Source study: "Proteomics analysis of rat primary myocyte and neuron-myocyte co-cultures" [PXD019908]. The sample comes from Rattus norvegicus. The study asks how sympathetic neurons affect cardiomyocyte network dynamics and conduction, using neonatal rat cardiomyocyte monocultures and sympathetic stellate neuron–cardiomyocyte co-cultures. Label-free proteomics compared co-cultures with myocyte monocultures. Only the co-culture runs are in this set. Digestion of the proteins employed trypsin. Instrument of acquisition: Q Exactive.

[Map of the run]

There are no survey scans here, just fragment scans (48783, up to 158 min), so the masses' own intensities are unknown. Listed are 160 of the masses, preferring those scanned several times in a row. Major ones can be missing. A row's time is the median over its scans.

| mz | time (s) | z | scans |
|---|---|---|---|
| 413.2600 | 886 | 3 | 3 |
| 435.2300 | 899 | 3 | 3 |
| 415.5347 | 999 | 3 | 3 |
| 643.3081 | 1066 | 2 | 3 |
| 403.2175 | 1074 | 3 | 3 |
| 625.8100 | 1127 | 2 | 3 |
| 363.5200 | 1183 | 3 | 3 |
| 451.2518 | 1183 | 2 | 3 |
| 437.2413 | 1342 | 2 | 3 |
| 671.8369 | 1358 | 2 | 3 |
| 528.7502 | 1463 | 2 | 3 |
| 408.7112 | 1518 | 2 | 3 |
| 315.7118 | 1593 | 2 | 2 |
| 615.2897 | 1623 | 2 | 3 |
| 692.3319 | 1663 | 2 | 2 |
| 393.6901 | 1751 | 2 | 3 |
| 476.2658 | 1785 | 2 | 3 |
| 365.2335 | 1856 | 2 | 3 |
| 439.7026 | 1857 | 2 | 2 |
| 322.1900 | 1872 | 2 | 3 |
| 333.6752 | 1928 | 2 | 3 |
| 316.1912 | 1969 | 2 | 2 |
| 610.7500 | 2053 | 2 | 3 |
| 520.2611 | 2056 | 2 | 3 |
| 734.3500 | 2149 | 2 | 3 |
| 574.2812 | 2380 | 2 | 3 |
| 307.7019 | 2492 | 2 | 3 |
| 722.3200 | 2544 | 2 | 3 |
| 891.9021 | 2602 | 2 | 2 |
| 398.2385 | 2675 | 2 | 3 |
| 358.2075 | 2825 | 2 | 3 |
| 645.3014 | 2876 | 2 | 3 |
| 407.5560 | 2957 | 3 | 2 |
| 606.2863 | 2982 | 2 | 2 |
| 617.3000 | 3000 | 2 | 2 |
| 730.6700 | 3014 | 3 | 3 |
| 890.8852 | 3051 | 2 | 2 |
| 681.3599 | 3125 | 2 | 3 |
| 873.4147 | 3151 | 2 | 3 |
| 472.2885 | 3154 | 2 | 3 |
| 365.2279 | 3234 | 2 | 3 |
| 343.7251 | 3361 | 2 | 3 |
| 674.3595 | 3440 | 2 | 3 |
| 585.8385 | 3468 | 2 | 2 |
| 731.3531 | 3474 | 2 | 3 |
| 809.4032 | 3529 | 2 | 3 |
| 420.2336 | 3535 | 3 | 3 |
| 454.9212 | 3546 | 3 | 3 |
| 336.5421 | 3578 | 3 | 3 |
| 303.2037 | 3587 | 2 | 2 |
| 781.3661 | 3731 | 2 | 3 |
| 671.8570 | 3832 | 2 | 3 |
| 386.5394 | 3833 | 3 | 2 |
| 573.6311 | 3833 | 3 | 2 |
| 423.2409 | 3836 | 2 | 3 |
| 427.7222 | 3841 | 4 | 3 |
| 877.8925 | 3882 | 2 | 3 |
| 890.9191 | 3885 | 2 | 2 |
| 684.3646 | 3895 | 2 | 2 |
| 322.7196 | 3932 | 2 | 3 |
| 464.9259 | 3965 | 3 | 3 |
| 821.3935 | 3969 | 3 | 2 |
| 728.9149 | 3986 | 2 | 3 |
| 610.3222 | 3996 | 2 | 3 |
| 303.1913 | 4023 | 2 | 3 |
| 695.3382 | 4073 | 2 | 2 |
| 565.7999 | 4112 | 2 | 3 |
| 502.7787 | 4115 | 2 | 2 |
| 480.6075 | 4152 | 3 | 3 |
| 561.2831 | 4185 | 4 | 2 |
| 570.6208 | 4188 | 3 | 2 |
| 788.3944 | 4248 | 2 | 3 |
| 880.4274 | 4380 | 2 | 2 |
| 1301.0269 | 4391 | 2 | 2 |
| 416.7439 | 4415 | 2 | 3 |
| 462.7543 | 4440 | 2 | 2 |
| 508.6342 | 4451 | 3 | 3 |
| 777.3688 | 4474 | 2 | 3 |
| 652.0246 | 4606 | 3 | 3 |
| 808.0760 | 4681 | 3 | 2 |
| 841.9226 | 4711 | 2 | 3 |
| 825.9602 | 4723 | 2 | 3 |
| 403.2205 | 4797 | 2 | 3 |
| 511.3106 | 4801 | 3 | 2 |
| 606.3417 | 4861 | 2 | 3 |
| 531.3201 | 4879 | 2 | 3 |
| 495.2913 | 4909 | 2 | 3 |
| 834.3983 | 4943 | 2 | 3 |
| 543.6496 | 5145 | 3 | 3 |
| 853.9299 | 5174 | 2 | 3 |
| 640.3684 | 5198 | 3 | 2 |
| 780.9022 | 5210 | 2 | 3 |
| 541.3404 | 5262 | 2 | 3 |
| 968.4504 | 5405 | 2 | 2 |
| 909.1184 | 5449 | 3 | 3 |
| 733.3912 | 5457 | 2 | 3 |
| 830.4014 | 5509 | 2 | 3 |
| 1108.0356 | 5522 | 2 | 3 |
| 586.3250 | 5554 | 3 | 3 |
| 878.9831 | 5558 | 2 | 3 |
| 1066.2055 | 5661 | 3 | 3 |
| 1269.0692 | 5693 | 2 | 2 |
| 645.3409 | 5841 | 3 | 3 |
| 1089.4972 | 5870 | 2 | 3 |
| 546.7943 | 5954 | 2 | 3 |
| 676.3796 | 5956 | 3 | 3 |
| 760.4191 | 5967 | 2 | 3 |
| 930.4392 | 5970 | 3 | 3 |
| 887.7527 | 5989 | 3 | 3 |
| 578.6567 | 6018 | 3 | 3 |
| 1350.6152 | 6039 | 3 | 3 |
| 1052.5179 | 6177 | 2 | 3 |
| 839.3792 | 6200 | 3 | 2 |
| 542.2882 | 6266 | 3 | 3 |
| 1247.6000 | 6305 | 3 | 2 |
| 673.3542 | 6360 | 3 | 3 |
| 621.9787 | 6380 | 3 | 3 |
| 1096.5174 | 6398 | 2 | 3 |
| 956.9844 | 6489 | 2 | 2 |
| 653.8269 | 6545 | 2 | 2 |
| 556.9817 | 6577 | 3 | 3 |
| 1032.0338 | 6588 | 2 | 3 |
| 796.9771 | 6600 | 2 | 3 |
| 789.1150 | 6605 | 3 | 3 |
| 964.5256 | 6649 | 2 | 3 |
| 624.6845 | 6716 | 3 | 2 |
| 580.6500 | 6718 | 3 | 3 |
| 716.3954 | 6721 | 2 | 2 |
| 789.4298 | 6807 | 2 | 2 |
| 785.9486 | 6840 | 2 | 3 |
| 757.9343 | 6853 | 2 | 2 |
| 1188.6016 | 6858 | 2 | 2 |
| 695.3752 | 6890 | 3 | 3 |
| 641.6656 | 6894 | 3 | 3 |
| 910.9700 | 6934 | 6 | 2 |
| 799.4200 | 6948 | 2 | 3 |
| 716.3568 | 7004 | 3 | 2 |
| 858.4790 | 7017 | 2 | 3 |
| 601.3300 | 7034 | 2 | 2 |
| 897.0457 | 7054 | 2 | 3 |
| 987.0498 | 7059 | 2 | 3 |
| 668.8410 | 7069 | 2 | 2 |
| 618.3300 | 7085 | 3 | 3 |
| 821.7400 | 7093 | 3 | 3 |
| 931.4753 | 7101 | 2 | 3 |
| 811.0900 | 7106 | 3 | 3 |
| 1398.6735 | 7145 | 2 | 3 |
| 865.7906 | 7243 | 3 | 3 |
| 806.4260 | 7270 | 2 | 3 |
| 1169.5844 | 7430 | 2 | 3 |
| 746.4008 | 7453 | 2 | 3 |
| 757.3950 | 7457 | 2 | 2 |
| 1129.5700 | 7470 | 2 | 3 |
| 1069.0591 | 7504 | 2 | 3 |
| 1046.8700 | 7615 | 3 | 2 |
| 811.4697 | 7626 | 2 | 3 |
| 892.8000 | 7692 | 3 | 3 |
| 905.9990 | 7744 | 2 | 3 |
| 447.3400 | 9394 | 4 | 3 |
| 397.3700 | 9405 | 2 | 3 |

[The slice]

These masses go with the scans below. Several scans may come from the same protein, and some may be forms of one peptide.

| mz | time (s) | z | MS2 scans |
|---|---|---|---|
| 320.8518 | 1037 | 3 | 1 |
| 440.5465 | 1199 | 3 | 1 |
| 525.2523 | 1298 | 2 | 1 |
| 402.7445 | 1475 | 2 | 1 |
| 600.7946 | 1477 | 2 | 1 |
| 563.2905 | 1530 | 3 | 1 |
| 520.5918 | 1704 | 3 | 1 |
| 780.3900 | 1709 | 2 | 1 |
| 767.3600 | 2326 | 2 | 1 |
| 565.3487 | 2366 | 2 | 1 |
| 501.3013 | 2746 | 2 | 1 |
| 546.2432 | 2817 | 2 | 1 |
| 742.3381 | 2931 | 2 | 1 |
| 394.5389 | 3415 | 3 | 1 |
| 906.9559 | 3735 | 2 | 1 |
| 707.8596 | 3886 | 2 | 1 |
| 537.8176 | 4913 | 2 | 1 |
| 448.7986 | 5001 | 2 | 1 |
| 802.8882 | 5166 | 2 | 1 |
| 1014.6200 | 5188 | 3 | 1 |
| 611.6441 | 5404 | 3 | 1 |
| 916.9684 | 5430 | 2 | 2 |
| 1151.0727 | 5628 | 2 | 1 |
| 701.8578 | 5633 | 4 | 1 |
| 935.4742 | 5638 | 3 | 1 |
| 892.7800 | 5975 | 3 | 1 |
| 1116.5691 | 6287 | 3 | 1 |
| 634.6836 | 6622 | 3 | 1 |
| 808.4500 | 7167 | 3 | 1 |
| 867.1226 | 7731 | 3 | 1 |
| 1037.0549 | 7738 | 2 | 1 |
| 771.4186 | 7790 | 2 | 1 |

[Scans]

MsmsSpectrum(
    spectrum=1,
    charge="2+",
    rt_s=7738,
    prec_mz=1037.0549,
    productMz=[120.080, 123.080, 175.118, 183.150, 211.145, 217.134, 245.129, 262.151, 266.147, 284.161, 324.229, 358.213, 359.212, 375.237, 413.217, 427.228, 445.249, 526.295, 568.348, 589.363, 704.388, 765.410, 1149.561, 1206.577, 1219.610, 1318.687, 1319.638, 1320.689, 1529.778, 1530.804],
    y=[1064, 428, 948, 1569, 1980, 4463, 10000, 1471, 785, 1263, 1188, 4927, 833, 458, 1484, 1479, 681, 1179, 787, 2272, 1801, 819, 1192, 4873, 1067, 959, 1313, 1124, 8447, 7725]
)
Sequence: SVPFLPLLGGC[Carbamidomethyl]IDDTILSR 0.99
From: Large ribosomal subunit protein uL10m (Mrpl10, P0C2C4)
Peak annotations: 175.12 y1; 262.15 y2; 375.24 y3; 589.36 y5; 704.39 y6; 1149.56 y10; 1206.58 y11; 1319.64 y12; 1529.78 y14; 765.41 y14++; 284.16 b3; 245.13 y2-NH3; 358.21 y3-NH3; 266.15 b3-H2O; 413.22 b4-H2O; 526.30 b5-H2O; 183.15 int(LP-CO); 211.15 int(LP); 324.23 int(LPL); 568.35 int(PFLPL); 120.08 imm(F)

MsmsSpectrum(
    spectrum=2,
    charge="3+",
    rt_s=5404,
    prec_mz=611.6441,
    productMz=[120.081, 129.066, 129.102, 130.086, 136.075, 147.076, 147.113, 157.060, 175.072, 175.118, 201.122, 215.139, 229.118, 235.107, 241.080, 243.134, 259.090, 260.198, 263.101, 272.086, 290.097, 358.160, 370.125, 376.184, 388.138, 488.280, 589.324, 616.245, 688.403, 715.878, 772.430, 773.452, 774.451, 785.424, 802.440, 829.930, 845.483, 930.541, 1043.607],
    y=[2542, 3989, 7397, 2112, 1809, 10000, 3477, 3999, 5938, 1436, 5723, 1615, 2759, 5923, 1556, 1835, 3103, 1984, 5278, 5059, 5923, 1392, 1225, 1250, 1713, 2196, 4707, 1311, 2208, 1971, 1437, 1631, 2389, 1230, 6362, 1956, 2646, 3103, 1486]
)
Sequence: SSDLEEELKNVTNNLK 0.99
From: Tropomyosin alpha-4 chain (Tpm4, P09495)
Peak annotations: 147.11 y1; 260.20 y2; 488.28 y4; 589.32 y5; 688.40 y6; 802.44 y7; 930.54 y8; 1043.61 y9; 715.88 y12++; 772.43 y13++; 829.93 y14++; 175.07 b2; 290.10 b3; 129.10 y1-H2O; 130.09 y1-NH3; 785.42 y7-NH3; 157.06 b2-H2O; 272.09 b3-H2O; 147.08 a2; 201.12 int(VT); 215.14 int(LE-CO); 229.12 int(DL); 241.08 int(EE-H2O); 243.13 int(LE); 259.09 int(EE); 358.16 int(DLE)

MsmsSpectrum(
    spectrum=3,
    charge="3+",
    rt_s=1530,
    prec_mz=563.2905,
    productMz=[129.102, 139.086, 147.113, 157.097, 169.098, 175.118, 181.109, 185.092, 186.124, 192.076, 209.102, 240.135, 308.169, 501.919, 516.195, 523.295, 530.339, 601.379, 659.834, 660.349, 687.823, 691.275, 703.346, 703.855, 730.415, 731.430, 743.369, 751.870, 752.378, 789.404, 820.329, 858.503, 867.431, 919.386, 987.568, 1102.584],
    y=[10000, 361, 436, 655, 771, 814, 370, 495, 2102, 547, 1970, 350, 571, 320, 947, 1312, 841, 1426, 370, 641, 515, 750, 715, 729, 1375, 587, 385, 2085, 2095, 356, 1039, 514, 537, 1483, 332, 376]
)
Sequence: GKPSSEDEKEAGGLRK 0.99
From: Zinc transporter SLC39A7 (Slc39a7, Q6MGB4)
Peak annotations: 147.11 y1; 530.34 y5; 601.38 y6; 730.42 y7; 858.50 y8; 987.57 y9; 1102.58 y10; 659.83 y12++; 703.35 y13++; 751.87 y14++; 186.12 b2; 129.10 y1-H2O; 743.37 y14-NH3++; 169.10 b2-NH3; 516.20 int(PSSED); 752.38 y14++ isotope

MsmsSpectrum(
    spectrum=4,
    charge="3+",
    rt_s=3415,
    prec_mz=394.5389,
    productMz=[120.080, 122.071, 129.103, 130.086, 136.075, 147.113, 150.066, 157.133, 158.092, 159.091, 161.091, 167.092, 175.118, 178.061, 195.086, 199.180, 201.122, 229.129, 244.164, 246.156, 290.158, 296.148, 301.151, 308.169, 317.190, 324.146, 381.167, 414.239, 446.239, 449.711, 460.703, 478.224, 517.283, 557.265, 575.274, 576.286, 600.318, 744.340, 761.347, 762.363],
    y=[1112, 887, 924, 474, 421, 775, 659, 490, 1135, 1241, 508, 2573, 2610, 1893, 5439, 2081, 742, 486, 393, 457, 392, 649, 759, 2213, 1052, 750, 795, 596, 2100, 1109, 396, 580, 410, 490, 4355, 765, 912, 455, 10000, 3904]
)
Sequence: LLGHWEEAAR 0.99
From: Hsc70-interacting protein (St13, P50503)
Peak annotations: 175.12 y1; 246.16 y2; 317.19 y3; 446.24 y4; 575.27 y5; 761.35 y6; 449.71 y7++; 478.22 y8++; 158.09 y1-NH3; 229.13 y2-NH3; 557.27 y5-H2O; 744.34 y6-NH3; 199.18 a2; 167.09 int(GH-CO); 195.09 int(GH); 296.15 int(HW-CO); 308.17 int(LGH); 324.15 int(HW); 381.17 int(GHW); 159.09 imm(W)

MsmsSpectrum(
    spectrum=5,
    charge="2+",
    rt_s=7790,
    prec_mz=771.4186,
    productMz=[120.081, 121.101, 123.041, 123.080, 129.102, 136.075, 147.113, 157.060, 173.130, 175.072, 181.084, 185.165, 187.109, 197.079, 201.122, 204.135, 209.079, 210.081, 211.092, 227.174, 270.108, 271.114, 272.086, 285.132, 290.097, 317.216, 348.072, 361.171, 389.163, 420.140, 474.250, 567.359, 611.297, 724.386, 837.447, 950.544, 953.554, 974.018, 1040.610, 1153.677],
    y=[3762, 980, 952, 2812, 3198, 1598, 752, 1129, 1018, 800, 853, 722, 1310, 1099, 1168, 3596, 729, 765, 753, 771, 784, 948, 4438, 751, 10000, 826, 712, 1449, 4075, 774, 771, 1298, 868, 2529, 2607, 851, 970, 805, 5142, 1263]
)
Sequence: SSDVLSC[Carbamidomethyl]ILHLLGK 0.99
From: Cullin-7 (Cul7, D3ZEF4)
Peak annotations: 147.11 y1; 204.14 y2; 317.22 y3; 567.36 y5; 953.55 y8; 1040.61 y9; 1153.68 y10; 175.07 b2; 290.10 b3; 389.16 b4; 129.10 y1-H2O; 187.11 y2-NH3; 157.06 b2-H2O; 272.09 b3-H2O; 361.17 a4; 173.13 int(LS-CO); 201.12 int(LS); 227.17 int(IL)

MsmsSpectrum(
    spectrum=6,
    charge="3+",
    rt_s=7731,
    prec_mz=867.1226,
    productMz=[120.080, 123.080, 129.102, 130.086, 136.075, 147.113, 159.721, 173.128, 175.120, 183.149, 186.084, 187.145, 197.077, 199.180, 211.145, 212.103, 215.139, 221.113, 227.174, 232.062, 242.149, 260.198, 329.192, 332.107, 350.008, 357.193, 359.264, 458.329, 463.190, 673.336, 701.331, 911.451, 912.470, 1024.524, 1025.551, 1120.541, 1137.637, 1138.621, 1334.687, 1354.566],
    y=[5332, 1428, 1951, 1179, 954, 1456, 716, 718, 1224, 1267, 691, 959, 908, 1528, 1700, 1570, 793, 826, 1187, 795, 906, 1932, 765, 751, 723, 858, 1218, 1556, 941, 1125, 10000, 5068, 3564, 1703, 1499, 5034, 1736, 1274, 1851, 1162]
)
Sequence: HTDSLFPILLQTLSDESDEVVLK 0.90
From: Protein VAC14 homolog (Vac14, Q80W92)
Peak annotations: 147.11 y1; 260.20 y2; 359.26 y3; 458.33 y4; 1120.54 y10; 1334.69 y12; 701.33 b6; 911.45 b8; 1137.64 b10; 129.10 y1-H2O; 130.09 y1-NH3; 673.34 a6; 183.15 int(PI-CO); 187.15 int(TL-CO); 199.18 int(IL-CO); 211.15 int(PI); 215.14 int(TL); 227.17 int(IL); 242.15 int(LQ); 332.11 int(SDE); 120.08 imm(F)

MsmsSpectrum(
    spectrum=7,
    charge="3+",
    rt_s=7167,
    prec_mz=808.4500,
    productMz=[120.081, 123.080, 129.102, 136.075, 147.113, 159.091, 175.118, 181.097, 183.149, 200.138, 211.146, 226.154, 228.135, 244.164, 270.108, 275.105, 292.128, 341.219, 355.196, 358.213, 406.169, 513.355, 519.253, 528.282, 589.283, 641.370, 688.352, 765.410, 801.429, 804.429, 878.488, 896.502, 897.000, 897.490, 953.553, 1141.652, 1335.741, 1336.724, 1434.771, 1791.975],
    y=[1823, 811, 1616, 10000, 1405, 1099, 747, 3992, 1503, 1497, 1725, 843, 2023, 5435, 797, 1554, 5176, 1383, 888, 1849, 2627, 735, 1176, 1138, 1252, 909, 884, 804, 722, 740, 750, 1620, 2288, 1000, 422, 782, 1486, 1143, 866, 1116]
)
Sequence: YQNLLPLFVGHNLLLVSEEPK 0.99
From: Large ribosomal subunit protein uL10m (Mrpl10, P0C2C4)
Peak annotations: 147.11 y1; 244.16 y2; 589.28 y5; 688.35 y6; 801.43 y7; 1141.65 y10; 1335.74 y12; 1434.77 y13; 1791.98 y16; 896.50 y16++; 292.13 b2; 406.17 b3; 519.25 b4; 129.10 y1-H2O; 226.15 y2-H2O; 355.20 y3-H2O; 897.49 y8-NH3; 275.11 b2-NH3; 183.15 int(LP-CO); 200.14 int(NL-CO); 211.15 int(LP); 228.14 int(NL); 341.22 int(NLL); 358.21 int(PLF); 120.08 imm(F); 136.08 imm(Y); 897.00 y16++ isotope

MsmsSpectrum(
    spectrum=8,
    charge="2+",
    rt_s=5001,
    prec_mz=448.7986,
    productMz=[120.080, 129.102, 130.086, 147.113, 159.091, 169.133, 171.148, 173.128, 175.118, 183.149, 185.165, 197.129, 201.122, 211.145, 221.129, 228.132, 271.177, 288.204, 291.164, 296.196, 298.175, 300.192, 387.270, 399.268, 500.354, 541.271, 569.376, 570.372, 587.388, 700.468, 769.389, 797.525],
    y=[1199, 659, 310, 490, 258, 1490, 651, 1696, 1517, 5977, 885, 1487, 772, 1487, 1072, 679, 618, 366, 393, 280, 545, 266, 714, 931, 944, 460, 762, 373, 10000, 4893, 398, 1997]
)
Sequence: VPISLVLR 0.99
From: Serine/threonine-protein kinase OSR1 (Oxsr1, A0A8I5ZNK2)
Peak annotations: 175.12 y1; 288.20 y2; 387.27 y3; 500.35 y4; 587.39 y5; 700.47 y6; 797.53 y7; 399.27 y7++; 197.13 b2; 271.18 y2-NH3; 569.38 y5-H2O; 169.13 a2; 173.13 int(IS-CO); 183.15 int(PI-CO); 201.12 int(IS); 211.15 int(PI); 298.18 int(PIS); 300.19 int(SLV)

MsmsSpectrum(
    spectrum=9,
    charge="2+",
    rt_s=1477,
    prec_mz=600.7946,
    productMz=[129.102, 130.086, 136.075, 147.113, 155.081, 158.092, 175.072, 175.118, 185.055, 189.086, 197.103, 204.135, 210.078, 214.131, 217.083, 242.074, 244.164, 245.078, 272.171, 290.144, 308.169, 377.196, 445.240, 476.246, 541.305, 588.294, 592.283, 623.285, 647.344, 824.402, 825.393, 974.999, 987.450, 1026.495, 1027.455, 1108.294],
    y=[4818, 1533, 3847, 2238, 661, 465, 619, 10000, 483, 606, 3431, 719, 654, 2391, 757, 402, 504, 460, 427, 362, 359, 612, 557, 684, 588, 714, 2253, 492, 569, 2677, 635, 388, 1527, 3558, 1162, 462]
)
Sequence: GRYPNHSVDR 0.99
From: Scaffold attachment factor B1 (Safb, O88453)
Peak annotations: 175.12 y1; 290.14 y2; 476.25 y4; 824.40 y7; 987.45 y8; 214.13 b2; 377.20 b3; 588.29 b5; 1026.50 b9; 158.09 y1-NH3; 197.10 b2-NH3; 592.28 precursor-NH3++; 136.08 imm(Y)

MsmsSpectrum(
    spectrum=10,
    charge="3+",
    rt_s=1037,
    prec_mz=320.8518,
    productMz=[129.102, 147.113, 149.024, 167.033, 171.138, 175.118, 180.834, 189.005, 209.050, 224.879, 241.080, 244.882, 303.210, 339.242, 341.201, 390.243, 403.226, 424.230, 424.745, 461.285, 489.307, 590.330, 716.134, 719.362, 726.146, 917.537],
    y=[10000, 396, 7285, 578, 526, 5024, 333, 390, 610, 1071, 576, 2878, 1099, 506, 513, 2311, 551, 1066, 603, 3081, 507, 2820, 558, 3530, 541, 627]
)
Sequence: LKEEASKR 0.99
From: Structural maintenance of chromosomes protein 1A (Smc1a, Q9Z1M9)
Peak annotations: 175.12 y1; 303.21 y2; 390.24 y3; 461.29 y4; 590.33 y5; 719.36 y6; 424.23 y7++

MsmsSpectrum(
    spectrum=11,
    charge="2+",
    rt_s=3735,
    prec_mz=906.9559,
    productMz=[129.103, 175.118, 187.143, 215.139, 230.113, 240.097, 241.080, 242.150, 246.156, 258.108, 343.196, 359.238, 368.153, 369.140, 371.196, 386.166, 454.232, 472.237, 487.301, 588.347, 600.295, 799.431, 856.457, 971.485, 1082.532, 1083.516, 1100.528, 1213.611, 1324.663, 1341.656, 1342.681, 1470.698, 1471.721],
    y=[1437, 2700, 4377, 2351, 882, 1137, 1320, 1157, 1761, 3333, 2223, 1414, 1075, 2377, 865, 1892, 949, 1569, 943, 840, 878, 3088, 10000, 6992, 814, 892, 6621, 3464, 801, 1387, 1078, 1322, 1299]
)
Sequence: no reliable match

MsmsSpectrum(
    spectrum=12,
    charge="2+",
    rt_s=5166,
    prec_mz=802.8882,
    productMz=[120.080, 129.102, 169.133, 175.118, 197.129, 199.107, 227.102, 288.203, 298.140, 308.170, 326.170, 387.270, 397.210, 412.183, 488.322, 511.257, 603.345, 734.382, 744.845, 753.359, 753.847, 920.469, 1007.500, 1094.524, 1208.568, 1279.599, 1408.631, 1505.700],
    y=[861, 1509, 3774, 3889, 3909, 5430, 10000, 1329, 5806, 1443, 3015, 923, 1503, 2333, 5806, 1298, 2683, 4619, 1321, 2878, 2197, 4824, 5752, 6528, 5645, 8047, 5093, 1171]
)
Sequence: VPEANSSWMDTVIR 0.99
From: Dihydrolipoyllysine-residue acetyltransferase component of pyruvate dehydrogenase complex, mitochondrial (Dlat, P08461)
Peak annotations: 175.12 y1; 288.20 y2; 387.27 y3; 488.32 y4; 603.35 y5; 734.38 y6; 920.47 y7; 1007.50 y8; 1094.52 y9; 1208.57 y10; 1279.60 y11; 1408.63 y12; 1505.70 y13; 753.36 y13++; 197.13 b2; 326.17 b3; 397.21 b4; 511.26 b5; 744.85 y13-NH3++; 169.13 a2; 199.11 int(PE-CO); 227.10 int(PE); 298.14 int(PEA); 412.18 int(PEAN)

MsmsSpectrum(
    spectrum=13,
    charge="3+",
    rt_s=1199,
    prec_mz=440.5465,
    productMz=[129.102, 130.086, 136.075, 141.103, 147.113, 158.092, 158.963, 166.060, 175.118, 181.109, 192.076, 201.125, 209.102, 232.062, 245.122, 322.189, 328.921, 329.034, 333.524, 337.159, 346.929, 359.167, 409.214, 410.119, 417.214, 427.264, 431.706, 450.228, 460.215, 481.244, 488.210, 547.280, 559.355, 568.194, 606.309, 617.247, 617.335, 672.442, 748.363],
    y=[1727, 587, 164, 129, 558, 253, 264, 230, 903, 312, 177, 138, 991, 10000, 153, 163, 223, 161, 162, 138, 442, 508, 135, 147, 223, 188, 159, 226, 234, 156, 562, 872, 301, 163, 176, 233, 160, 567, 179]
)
Sequence: RSDEERPSTSR 0.99
From: F-box protein 38 (Fbxo38, D3ZIK8)
Peak annotations: 175.12 y1; 450.23 y4; 547.28 y5; 481.24 y8++; 359.17 b3; 488.21 b4; 617.25 b5; 158.09 y1-NH3; 245.12 y2-NH3; 460.22 a4

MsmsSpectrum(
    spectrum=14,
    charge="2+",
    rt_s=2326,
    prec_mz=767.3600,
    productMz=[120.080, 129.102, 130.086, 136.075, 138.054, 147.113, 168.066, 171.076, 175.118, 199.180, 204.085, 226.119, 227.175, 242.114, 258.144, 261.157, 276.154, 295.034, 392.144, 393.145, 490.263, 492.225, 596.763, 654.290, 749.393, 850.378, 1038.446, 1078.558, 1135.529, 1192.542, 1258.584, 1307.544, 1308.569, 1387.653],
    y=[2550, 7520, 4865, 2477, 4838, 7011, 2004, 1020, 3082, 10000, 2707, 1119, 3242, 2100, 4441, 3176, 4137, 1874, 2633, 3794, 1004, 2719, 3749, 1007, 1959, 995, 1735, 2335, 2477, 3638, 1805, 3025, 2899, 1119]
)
Sequence: LLDGPSTDKDSEEK 0.90
From: Transcription elongation factor A protein 1 (Tcea1, Q4KLL0)
Peak annotations: 147.11 y1; 276.15 y2; 492.23 y4; 850.38 y7; 1038.45 y9; 1135.53 y10; 1192.54 y11; 596.76 y11++; 1307.54 y12; 654.29 y12++; 227.18 b2; 1258.58 b12; 129.10 y1-H2O; 130.09 y1-NH3; 258.14 y2-H2O; 199.18 a2; 242.11 int(GPS)

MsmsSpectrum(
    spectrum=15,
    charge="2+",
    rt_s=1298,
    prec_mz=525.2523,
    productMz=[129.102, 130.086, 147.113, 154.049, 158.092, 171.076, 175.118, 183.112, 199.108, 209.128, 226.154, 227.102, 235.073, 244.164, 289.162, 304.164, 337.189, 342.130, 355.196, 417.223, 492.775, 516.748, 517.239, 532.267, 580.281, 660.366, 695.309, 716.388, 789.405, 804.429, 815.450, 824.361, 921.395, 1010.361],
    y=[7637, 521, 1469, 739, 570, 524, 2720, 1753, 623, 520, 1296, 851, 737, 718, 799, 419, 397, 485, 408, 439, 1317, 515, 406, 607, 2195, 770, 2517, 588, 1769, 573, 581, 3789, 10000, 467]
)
Sequence: KPEDYQGGR 0.99
From: Protein disulfide-isomerase A6 (Pdia6, Q63081)
Peak annotations: 175.12 y1; 289.16 y3; 417.22 y4; 580.28 y5; 695.31 y6; 921.40 y8; 226.15 b2; 355.20 b3; 158.09 y1-NH3; 209.13 b2-NH3; 337.19 b3-H2O; 227.10 b4-NH3++; 342.13 int(PED)

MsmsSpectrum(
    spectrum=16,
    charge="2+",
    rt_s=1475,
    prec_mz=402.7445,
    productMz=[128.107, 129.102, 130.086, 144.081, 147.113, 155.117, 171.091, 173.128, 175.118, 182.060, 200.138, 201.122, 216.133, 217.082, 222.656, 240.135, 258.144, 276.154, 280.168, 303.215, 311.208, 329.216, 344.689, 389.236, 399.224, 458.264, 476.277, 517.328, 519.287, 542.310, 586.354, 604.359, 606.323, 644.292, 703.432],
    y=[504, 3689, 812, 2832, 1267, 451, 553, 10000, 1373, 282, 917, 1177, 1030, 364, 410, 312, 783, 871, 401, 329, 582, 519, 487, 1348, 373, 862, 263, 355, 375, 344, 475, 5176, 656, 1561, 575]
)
Sequence: TVSKLEK 0.99
From: Tropomyosin alpha-4 chain (Tpm4, P09495)
Peak annotations: 147.11 y1; 276.15 y2; 389.24 y3; 517.33 y4; 604.36 y5; 703.43 y6; 201.12 b2; 129.10 y1-H2O; 130.09 y1-NH3; 258.14 y2-H2O; 586.35 y5-H2O; 399.22 b4-NH3; 173.13 a2; 216.13 int(SK); 311.21 int(SKL-H2O); 329.22 int(SKL)

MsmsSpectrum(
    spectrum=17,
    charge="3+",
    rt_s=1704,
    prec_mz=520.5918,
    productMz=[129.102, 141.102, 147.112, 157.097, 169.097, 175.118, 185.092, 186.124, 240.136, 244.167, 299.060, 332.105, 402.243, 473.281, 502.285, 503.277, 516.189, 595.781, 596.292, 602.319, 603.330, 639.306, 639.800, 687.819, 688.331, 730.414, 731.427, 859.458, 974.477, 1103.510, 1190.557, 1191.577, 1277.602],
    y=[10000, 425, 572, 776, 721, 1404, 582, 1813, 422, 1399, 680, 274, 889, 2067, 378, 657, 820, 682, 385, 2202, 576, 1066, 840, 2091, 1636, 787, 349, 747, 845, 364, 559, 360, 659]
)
Against scan 3, this peptide measures about 128.10 Da lighter. The peaks in common include scan 3's b2. Moved by the same mass: scan 3's y5 to 402.24 (y4 here), y6 to 473.28 (y5 here), y7 to 602.32 (y6 here), y8 to 730.41 (y7 here), y9 to 859.46 (y8 here).
Sequence: GKPSSEDEKEAGGLR 0.99
From: Zinc transporter SLC39A7 (Slc39a7, Q6MGB4)
Peak annotations: 175.12 y1; 402.24 y4; 473.28 y5; 602.32 y6; 730.41 y7; 859.46 y8; 974.48 y9; 1103.51 y10; 1190.56 y11; 595.78 y11++; 1277.60 y12; 639.31 y12++; 687.82 y13++; 186.12 b2; 169.10 b2-NH3; 157.10 int(PS-CO); 185.09 int(PS); 332.11 int(SED); 516.19 int(PSSED)

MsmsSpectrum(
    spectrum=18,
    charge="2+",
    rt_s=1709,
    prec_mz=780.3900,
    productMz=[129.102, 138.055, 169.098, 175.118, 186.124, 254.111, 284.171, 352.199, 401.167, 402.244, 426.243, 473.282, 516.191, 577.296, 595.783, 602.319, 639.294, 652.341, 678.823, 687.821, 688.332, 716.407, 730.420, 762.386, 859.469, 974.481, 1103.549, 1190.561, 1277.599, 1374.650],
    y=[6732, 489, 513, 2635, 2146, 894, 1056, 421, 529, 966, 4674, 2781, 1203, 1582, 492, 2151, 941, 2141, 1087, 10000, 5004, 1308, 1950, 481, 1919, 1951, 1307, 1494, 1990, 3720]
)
Same neutral mass as scan 17, at another charge and at about the same time. Recurring here: that scan's y7, y8, y9, y11, y11++, y12, y12++ and y13++.
Sequence: GKPSSEDEKEAGGLR 0.90
From: Zinc transporter SLC39A7 (Slc39a7, Q6MGB4)
Peak annotations: 175.12 y1; 402.24 y4; 473.28 y5; 602.32 y6; 730.42 y7; 859.47 y8; 974.48 y9; 1103.55 y10; 1190.56 y11; 595.78 y11++; 1277.60 y12; 639.29 y12++; 1374.65 y13; 687.82 y13++; 186.12 b2; 678.82 y13-H2O++; 169.10 b2-NH3; 352.20 b4-H2O; 401.17 int(PSSE); 516.19 int(PSSED)

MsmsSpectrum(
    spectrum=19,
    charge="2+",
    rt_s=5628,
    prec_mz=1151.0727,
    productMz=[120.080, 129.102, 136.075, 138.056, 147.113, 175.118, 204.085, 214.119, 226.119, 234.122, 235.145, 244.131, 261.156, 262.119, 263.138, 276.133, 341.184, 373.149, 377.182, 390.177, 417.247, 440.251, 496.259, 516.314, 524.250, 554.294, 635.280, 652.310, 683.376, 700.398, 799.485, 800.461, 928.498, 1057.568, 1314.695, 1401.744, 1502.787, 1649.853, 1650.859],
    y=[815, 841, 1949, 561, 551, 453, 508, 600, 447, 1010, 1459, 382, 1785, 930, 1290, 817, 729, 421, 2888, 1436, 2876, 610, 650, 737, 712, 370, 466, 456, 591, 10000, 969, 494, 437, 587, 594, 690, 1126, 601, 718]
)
Sequence: YVNFQFTSGSLEEVPSVGVNK 0.99
From: Biliverdin reductase A (Blvra, P46844)
Peak annotations: 147.11 y1; 261.16 y2; 417.25 y4; 516.31 y5; 700.40 y7; 928.50 y9; 1057.57 y10; 1314.70 y13; 1401.74 y14; 1502.79 y15; 1649.85 y16; 263.14 b2; 377.18 b3; 524.25 b4; 652.31 b5; 129.10 y1-H2O; 244.13 y2-NH3; 683.38 y7-NH3; 635.28 b5-NH3; 235.15 a2; 496.26 a4; 214.12 int(VN); 262.12 int(NF); 276.13 int(FQ); 341.18 int(PSVG); 390.18 int(NFQ); 440.25 int(PSVGV); 554.29 int(PSVGVN); 120.08 imm(F); 136.08 imm(Y); 1650.86 y16 isotope

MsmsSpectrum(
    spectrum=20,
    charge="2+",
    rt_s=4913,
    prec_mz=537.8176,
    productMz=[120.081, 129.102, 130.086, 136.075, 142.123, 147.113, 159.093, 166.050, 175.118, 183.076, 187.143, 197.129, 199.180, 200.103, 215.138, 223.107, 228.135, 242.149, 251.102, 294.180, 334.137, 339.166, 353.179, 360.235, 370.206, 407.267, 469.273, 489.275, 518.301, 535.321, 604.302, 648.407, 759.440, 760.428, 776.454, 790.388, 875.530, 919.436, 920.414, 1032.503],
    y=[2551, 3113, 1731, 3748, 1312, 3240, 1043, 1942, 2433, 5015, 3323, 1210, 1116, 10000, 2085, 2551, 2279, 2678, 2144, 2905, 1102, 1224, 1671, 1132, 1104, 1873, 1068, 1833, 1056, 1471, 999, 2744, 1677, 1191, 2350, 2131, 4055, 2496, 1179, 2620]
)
Sequence: AQVQLQLFK 0.99
From: Structural maintenance of chromosomes protein 1A (Smc1a, Q9Z1M9)
Peak annotations: 147.11 y1; 294.18 y2; 407.27 y3; 535.32 y4; 648.41 y5; 776.45 y6; 875.53 y7; 200.10 b2; 129.10 y1-H2O; 130.09 y1-NH3; 518.30 y4-NH3; 759.44 y6-NH3; 183.08 b2-NH3; 228.14 int(QV); 242.15 int(QL); 370.21 int(QLQ); 469.27 int(QVQL); 120.08 imm(F)

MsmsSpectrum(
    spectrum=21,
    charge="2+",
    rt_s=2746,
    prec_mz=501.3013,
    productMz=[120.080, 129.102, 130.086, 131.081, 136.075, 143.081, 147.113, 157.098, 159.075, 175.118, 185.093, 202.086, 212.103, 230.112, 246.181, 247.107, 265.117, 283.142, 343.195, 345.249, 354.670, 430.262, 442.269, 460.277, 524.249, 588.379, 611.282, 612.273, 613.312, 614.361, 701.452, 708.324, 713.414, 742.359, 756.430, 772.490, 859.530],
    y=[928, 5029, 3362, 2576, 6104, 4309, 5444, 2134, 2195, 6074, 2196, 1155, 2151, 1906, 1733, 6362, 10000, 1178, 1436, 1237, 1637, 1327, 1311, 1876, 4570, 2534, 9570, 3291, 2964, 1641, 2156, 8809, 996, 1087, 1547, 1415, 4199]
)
Sequence: AASALKDVVK 0.99
From: Protein disulfide-isomerase A6 (Pdia6, Q63081)
Peak annotations: 147.11 y1; 246.18 y2; 345.25 y3; 460.28 y4; 588.38 y5; 701.45 y6; 772.49 y7; 859.53 y8; 430.26 y8++; 143.08 b2; 230.11 b3; 756.43 b8; 129.10 y1-H2O; 130.09 y1-NH3; 442.27 y4-H2O; 212.10 b3-H2O; 283.14 b4-H2O; 343.20 int(KDV)

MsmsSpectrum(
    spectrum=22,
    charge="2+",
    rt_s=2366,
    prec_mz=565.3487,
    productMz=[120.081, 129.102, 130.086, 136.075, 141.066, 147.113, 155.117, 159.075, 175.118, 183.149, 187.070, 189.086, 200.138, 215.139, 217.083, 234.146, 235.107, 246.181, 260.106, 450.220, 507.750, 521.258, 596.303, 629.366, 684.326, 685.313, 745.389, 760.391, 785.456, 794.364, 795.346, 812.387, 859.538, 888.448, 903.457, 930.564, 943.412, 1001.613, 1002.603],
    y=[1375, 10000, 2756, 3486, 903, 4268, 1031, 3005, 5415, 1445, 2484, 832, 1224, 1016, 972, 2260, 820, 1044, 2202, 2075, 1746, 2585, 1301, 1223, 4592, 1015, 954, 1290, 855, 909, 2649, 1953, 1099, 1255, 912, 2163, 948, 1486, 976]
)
Relative to scan 21, the neutral mass is about 128.09 Da heavier. Shared peaks include that scan's y1, y2 and y8.
Sequence: KAASALKDVVK 0.99
From: Protein disulfide-isomerase A6 (Pdia6, Q63081)
Peak annotations: 147.11 y1; 246.18 y2; 859.54 y8; 930.56 y9; 1001.61 y10; 200.14 b2; 785.46 b8; 129.10 y1-H2O; 130.09 y1-NH3

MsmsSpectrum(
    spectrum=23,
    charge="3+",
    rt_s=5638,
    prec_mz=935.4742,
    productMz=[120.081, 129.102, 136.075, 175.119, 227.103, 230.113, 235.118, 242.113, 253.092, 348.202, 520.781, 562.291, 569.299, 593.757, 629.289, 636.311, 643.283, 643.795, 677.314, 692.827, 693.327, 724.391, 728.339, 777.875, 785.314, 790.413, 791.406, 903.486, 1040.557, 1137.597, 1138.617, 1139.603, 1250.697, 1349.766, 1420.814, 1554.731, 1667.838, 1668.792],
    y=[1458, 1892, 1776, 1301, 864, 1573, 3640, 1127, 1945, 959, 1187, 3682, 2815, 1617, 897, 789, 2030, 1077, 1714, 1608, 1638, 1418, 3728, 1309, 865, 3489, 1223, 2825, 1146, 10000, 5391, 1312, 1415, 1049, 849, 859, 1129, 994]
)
Sequence: KTC[Carbamidomethyl]EEHQLC[Carbamidomethyl]VVAVLPHILDTGATGR 0.99
From: Protein disulfide-isomerase A6 (Pdia6, Q63081)
Peak annotations: 175.12 y1; 562.29 y6; 677.31 y7; 790.41 y8; 903.49 y9; 1040.56 y10; 520.78 y10++; 1137.60 y11; 569.30 y11++; 1250.70 y12; 1349.77 y13; 1420.81 y14; 785.31 b6; 593.76 b9++; 643.28 b10++; 692.83 b11++; 728.34 b12++; 1554.73 b13; 777.88 b13++; 1667.84 b14; 230.11 int(TGA); 235.12 int(PH); 348.20 int(LPH); 693.33 b11++ isotope

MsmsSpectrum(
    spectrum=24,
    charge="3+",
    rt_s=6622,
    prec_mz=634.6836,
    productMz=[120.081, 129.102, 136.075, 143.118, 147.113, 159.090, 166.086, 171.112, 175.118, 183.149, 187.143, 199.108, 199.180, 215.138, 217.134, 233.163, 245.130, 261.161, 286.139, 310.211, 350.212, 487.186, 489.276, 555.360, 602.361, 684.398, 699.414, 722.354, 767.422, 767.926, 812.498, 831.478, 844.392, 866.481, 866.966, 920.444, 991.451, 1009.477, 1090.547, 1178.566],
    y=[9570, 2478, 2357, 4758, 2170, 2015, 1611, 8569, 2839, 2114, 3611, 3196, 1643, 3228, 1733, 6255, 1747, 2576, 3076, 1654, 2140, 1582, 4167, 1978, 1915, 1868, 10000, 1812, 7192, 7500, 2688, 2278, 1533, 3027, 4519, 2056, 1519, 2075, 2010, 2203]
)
Sequence: VAPTPAGVFIDIPISNIR with a sodium ion in place of a proton (+21.982 Da); the site is not settled 0.40
From: Dihydrolipoyllysine-residue acetyltransferase component of pyruvate dehydrogenase complex, mitochondrial (Dlat, P08461), if the peptide is right
Peak annotations: 175.12 y1; 489.28 y4; 602.36 y5; 699.41 y6; 350.21 y6++; 812.50 y7; 767.42 y14++; 866.48 y16++; 171.11 b2; 1090.55 b11; 143.12 a2; 199.11 int(PT); 233.16 int(FI-CO); 261.16 int(FI); 120.08 imm(F); 767.93 y14++ isotope

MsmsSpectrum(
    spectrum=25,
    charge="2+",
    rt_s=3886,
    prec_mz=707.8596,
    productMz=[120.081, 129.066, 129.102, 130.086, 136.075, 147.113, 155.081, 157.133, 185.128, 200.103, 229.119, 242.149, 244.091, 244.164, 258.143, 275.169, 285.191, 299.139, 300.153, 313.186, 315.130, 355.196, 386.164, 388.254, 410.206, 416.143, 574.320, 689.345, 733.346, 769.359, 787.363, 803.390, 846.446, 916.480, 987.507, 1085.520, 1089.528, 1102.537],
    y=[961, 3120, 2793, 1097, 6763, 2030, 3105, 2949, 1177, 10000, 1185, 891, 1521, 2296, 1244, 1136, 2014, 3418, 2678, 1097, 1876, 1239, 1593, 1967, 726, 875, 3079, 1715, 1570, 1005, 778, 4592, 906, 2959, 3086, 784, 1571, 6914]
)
Sequence: GAAIDALNDGELQK 0.99
From: Hsc70-interacting protein (St13, P50503)
Peak annotations: 147.11 y1; 275.17 y2; 388.25 y3; 574.32 y5; 689.35 y6; 803.39 y7; 916.48 y8; 987.51 y9; 1102.54 y10; 129.07 b2; 200.10 b3; 313.19 b4; 129.10 y1-H2O; 130.09 y1-NH3; 258.14 y2-NH3; 1085.52 y10-NH3; 410.21 b5-H2O; 285.19 a4; 157.13 int(AI-CO); 185.13 int(AI); 229.12 int(ID); 242.15 int(LQ); 300.15 int(AID); 416.14 int(NDGE)

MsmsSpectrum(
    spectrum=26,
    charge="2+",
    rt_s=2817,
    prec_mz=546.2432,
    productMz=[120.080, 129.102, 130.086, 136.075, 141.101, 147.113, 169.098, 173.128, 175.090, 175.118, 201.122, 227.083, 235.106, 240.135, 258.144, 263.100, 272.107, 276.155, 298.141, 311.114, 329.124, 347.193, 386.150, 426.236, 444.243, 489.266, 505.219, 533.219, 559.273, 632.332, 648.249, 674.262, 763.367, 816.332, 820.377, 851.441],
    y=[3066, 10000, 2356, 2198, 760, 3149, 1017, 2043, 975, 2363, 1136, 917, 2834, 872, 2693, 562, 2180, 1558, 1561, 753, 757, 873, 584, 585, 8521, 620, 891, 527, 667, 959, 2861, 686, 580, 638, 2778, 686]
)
Sequence: C[Pyro-carbamidomethyl]KGGFDPAEK 0.75
From: LIM and senescent cell antigen-like-containing domain protein (Lims1, A0A8I5ZKY9), if the peptide is right
Peak annotations: 147.11 y1; 276.16 y2; 347.19 y3; 444.24 y4; 559.27 y5; 763.37 y7; 820.38 y8; 272.11 b2; 329.12 b3; 386.15 b4; 533.22 b5; 648.25 b6; 816.33 b8; 129.10 y1-H2O; 130.09 y1-NH3; 258.14 y2-H2O; 426.24 y4-H2O; 311.11 b3-H2O; 141.10 int(PA-CO); 169.10 int(PA); 298.14 int(PAE); 120.08 imm(F)

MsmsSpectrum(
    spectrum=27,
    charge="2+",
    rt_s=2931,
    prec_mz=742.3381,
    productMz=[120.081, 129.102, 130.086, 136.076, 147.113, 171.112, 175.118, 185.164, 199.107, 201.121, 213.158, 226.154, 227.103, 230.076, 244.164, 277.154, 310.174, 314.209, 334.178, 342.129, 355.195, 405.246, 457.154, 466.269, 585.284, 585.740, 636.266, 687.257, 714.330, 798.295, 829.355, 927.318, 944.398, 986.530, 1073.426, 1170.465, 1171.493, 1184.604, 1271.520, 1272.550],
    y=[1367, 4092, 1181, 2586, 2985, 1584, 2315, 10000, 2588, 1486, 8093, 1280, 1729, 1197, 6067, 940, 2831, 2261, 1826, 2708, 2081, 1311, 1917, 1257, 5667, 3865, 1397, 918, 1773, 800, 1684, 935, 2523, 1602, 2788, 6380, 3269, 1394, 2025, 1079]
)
Sequence: LVTPEDDEPDEPK 0.99
From: Protein VAC14 homolog (Vac14, Q80W92)
Peak annotations: 147.11 y1; 244.16 y2; 585.28 y5; 714.33 y6; 829.36 y7; 944.40 y8; 1073.43 y9; 1170.47 y10; 585.74 y10++; 1271.52 y11; 636.27 y11++; 213.16 b2; 314.21 b3; 129.10 y1-H2O; 130.09 y1-NH3; 226.15 y2-H2O; 355.20 y3-H2O; 185.16 a2; 171.11 int(TP-CO); 199.11 int(TP); 201.12 int(VT); 227.10 int(PE); 342.13 int(PED); 457.15 int(PEDD)

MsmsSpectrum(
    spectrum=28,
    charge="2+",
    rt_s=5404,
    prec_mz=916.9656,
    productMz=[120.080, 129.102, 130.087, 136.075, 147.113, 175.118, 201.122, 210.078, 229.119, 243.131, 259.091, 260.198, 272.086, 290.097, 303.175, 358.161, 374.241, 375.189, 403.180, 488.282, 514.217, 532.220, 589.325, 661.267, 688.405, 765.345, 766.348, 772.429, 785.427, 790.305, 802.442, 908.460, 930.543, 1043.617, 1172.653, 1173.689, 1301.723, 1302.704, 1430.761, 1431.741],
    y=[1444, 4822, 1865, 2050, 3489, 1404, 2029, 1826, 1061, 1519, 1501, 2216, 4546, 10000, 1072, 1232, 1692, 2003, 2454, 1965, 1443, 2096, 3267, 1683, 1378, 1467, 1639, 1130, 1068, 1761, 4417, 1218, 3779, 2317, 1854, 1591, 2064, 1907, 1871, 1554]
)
The same neutral mass as scan 2, in a different charge state and at about the same time. Shared peaks include scan 2's y2, y4, y5, y6, y7, y8, y9 and y13++.
Sequence: SSDLEEELKNVTNNLK 0.99
From: Tropomyosin alpha-4 chain (Tpm4, P09495)
Peak annotations: 147.11 y1; 260.20 y2; 374.24 y3; 488.28 y4; 589.33 y5; 688.41 y6; 802.44 y7; 930.54 y8; 1043.62 y9; 1172.65 y10; 1301.72 y11; 1430.76 y12; 772.43 y13++; 290.10 b3; 403.18 b4; 532.22 b5; 661.27 b6; 790.31 b7; 129.10 y1-H2O; 130.09 y1-NH3; 785.43 y7-NH3; 272.09 b3-H2O; 514.22 b5-H2O; 375.19 a4; 908.46 precursor-NH3++; 201.12 int(VT); 229.12 int(DL); 259.09 int(EE); 358.16 int(DLE)

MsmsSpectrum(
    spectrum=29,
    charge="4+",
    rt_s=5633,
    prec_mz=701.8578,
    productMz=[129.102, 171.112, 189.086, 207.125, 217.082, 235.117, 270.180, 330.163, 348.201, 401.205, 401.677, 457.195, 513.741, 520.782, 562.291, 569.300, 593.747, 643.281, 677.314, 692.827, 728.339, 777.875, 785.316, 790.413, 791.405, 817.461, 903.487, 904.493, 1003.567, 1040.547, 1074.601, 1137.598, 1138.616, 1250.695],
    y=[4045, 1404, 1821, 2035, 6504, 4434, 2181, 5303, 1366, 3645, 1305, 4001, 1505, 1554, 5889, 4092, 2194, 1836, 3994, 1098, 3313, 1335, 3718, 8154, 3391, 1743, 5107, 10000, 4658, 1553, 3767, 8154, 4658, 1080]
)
Same neutral mass as scan 23, in a different charge state and at about the same time. Recurring here: scan 23's y7, y8, y9, y10, y10++, y11, y11++ and y12.
Sequence: KTC[Carbamidomethyl]EEHQLC[Carbamidomethyl]VVAVLPHILDTGATGR 0.99
From: Protein disulfide-isomerase A6 (Pdia6, Q63081)
Peak annotations: 562.29 y6; 677.31 y7; 790.41 y8; 903.49 y9; 1040.55 y10; 520.78 y10++; 1137.60 y11; 569.30 y11++; 1250.70 y12; 785.32 b6; 457.20 b7++; 513.74 b8++; 593.75 b9++; 643.28 b10++; 692.83 b11++; 728.34 b12++; 777.88 b13++; 330.16 y7-H2O++; 171.11 int(VA); 207.13 int(PH-CO); 235.12 int(PH); 270.18 int(VVA); 348.20 int(LPH)
Likely also present: SELAVSSELDLLK/2 at m/z 702.38, with 217.08 b2; 401.21 b4; 817.46 y7; 904.49 y8; 1003.57 y9; 1074.60 y10

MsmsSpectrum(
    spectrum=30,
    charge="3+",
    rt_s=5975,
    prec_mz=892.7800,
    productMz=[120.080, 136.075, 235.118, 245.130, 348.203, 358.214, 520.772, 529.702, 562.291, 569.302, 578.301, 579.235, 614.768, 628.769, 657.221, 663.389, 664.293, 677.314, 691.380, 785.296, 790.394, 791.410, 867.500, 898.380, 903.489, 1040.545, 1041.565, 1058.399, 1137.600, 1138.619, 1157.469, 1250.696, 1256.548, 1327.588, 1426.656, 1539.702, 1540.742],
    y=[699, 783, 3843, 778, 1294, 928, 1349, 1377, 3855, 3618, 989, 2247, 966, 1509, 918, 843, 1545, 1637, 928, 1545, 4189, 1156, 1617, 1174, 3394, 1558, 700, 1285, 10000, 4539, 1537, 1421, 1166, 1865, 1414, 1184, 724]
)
Relative to scan 23, this peptide measures about 128.08 Da lighter. The peaks in common include that scan's y6, y7, y9, y10, y10++, y11, y11++ and y12. Moved by the same mass, divided by the ion's charge: that scan's b6 to 657.22 (b5 here), b10++ to 579.24 (b9++ here), b12++ to 664.29 (b11++ here), b13 to 1426.66 (b12 here).
Sequence: TC[Carbamidomethyl]EEHQLC[Carbamidomethyl]VVAVLPHILDTGATGR 0.99
From: Protein disulfide-isomerase A6 (Pdia6, Q63081)
Peak annotations: 562.29 y6; 677.31 y7; 790.39 y8; 903.49 y9; 1040.55 y10; 520.77 y10++; 1137.60 y11; 569.30 y11++; 1250.70 y12; 657.22 b5; 785.30 b6; 898.38 b7; 1058.40 b8; 529.70 b8++; 1157.47 b9; 579.24 b9++; 1256.55 b10; 628.77 b10++; 1327.59 b11; 664.29 b11++; 1426.66 b12; 1539.70 b13; 235.12 int(PH); 348.20 int(LPH)

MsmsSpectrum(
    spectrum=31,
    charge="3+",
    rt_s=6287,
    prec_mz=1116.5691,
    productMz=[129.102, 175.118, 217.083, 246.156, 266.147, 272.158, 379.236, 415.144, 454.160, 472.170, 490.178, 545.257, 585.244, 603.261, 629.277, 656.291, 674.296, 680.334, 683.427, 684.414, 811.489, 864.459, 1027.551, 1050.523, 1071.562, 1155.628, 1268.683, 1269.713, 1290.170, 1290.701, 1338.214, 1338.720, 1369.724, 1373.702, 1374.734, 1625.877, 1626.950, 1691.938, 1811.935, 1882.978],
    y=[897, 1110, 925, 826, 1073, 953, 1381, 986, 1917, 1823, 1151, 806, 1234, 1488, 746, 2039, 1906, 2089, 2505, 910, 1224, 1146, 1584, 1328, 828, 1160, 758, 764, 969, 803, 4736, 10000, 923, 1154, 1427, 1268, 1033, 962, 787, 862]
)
Sequence: unidentified

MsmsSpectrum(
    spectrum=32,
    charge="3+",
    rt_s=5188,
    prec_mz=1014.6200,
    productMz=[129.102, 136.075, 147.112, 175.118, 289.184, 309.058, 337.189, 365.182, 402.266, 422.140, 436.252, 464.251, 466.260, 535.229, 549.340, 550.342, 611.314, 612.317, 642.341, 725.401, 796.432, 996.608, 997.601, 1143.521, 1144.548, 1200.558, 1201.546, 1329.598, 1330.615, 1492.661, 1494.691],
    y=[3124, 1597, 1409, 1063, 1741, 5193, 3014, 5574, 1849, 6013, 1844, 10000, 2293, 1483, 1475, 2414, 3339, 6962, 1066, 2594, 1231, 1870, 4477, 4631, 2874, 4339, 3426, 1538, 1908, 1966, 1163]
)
Sequence: unknown

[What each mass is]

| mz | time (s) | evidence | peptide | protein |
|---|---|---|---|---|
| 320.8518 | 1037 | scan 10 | LKEEASKR | Smc1a |
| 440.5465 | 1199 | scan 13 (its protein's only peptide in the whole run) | RSDEERPSTSR | Fbxo38 (rests on one peptide) |
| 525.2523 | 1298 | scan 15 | KPEDYQGGR | Pdia6 |
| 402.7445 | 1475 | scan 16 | TVSKLEK | Tpm4 |
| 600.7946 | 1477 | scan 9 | GRYPNHSVDR | Safb |
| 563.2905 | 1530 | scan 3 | GKPSSEDEKEAGGLRK | Slc39a7 |
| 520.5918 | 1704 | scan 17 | GKPSSEDEKEAGGLR | Slc39a7 |
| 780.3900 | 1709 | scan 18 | GKPSSEDEKEAGGLR | Slc39a7 |
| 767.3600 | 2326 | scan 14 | LLDGPSTDKDSEEK | Tcea1 |
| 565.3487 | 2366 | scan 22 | KAASALKDVVK | Pdia6 |
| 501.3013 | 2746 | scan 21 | AASALKDVVK | Pdia6 |
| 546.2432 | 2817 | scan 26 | C[Pyro-carbamidomethyl]KGGFDPAEK (uncertain) | Lims1, if the peptide is right |
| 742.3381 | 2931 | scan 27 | LVTPEDDEPDEPK | Vac14 |
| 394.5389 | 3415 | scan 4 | LLGHWEEAAR | St13 |
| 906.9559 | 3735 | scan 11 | not assigned | - |
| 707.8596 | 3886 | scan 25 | GAAIDALNDGELQK | St13 |
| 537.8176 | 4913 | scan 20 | AQVQLQLFK | Smc1a |
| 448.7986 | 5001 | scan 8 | VPISLVLR | Oxsr1 |
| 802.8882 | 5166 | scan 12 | VPEANSSWMDTVIR | Dlat |
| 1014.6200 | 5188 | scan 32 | not assigned | - |
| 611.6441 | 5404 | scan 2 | SSDLEEELKNVTNNLK | Tpm4 |
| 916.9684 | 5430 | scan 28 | SSDLEEELKNVTNNLK | Tpm4 |
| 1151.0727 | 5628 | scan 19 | YVNFQFTSGSLEEVPSVGVNK | Blvra |
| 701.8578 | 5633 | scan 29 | KTC[Carbamidomethyl]EEHQLC[Carbamidomethyl]VVAVLPHILDTGATGR | Pdia6 |
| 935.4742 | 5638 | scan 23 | KTC[Carbamidomethyl]EEHQLC[Carbamidomethyl]VVAVLPHILDTGATGR | Pdia6 |
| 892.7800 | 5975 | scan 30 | TC[Carbamidomethyl]EEHQLC[Carbamidomethyl]VVAVLPHILDTGATGR | Pdia6 |
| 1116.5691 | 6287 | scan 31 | not assigned | - |
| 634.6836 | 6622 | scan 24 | VAPTPAGVFIDIPISNIR, carrying a sodium ion in place of a proton (+21.982 Da) at an undetermined site (only a guess) | Dlat, if the peptide is right |
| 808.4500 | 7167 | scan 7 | YQNLLPLFVGHNLLLVSEEPK | Mrpl10 |
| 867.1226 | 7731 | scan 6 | HTDSLFPILLQTLSDESDEVVLK | Vac14 |
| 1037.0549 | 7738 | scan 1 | SVPFLPLLGGC[Carbamidomethyl]IDDTILSR | Mrpl10 |
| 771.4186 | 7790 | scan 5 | SSDVLSC[Carbamidomethyl]ILHLLGK | Cul7 |

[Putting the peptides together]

- Scans 1 and 7: 2 peptides of Large ribosomal subunit protein uL10m (Mrpl10, P0C2C4). These scans cover residues 141-161 and 171-189 of its 263 residues.
- Scans 2, 16 and 28: 2 peptides of Tropomyosin alpha-4 chain (Tpm4, P09495). These scans cover residues 154-169 and 209-215 of its 248 residues.
- Scans 3, 17 and 18: 2 peptides of Zinc transporter SLC39A7 (Slc39a7, Q6MGB4). These scans cover residues 272-287 of its 468 residues.
- Scans 4 and 25: 2 peptides of Hsc70-interacting protein (St13, P50503). These scans cover residues 118-131 and 193-202 of its 368 residues.
- Scans 6 and 27: 2 peptides of Protein VAC14 homolog (Vac14, Q80W92). These scans cover residues 331-343 and 440-462 of its 783 residues.
- Scans 10 and 20: 2 peptides of Structural maintenance of chromosomes protein 1A (Smc1a, Q9Z1M9). These scans cover residues 219-227 and 378-385 of its 1233 residues.
- Scans 15, 21, 22, 23, 29 and 30: 5 peptides of Protein disulfide-isomerase A6 (Pdia6, Q63081). These scans cover residues 67-77, 110-118 and 289-313 of its 440 residues.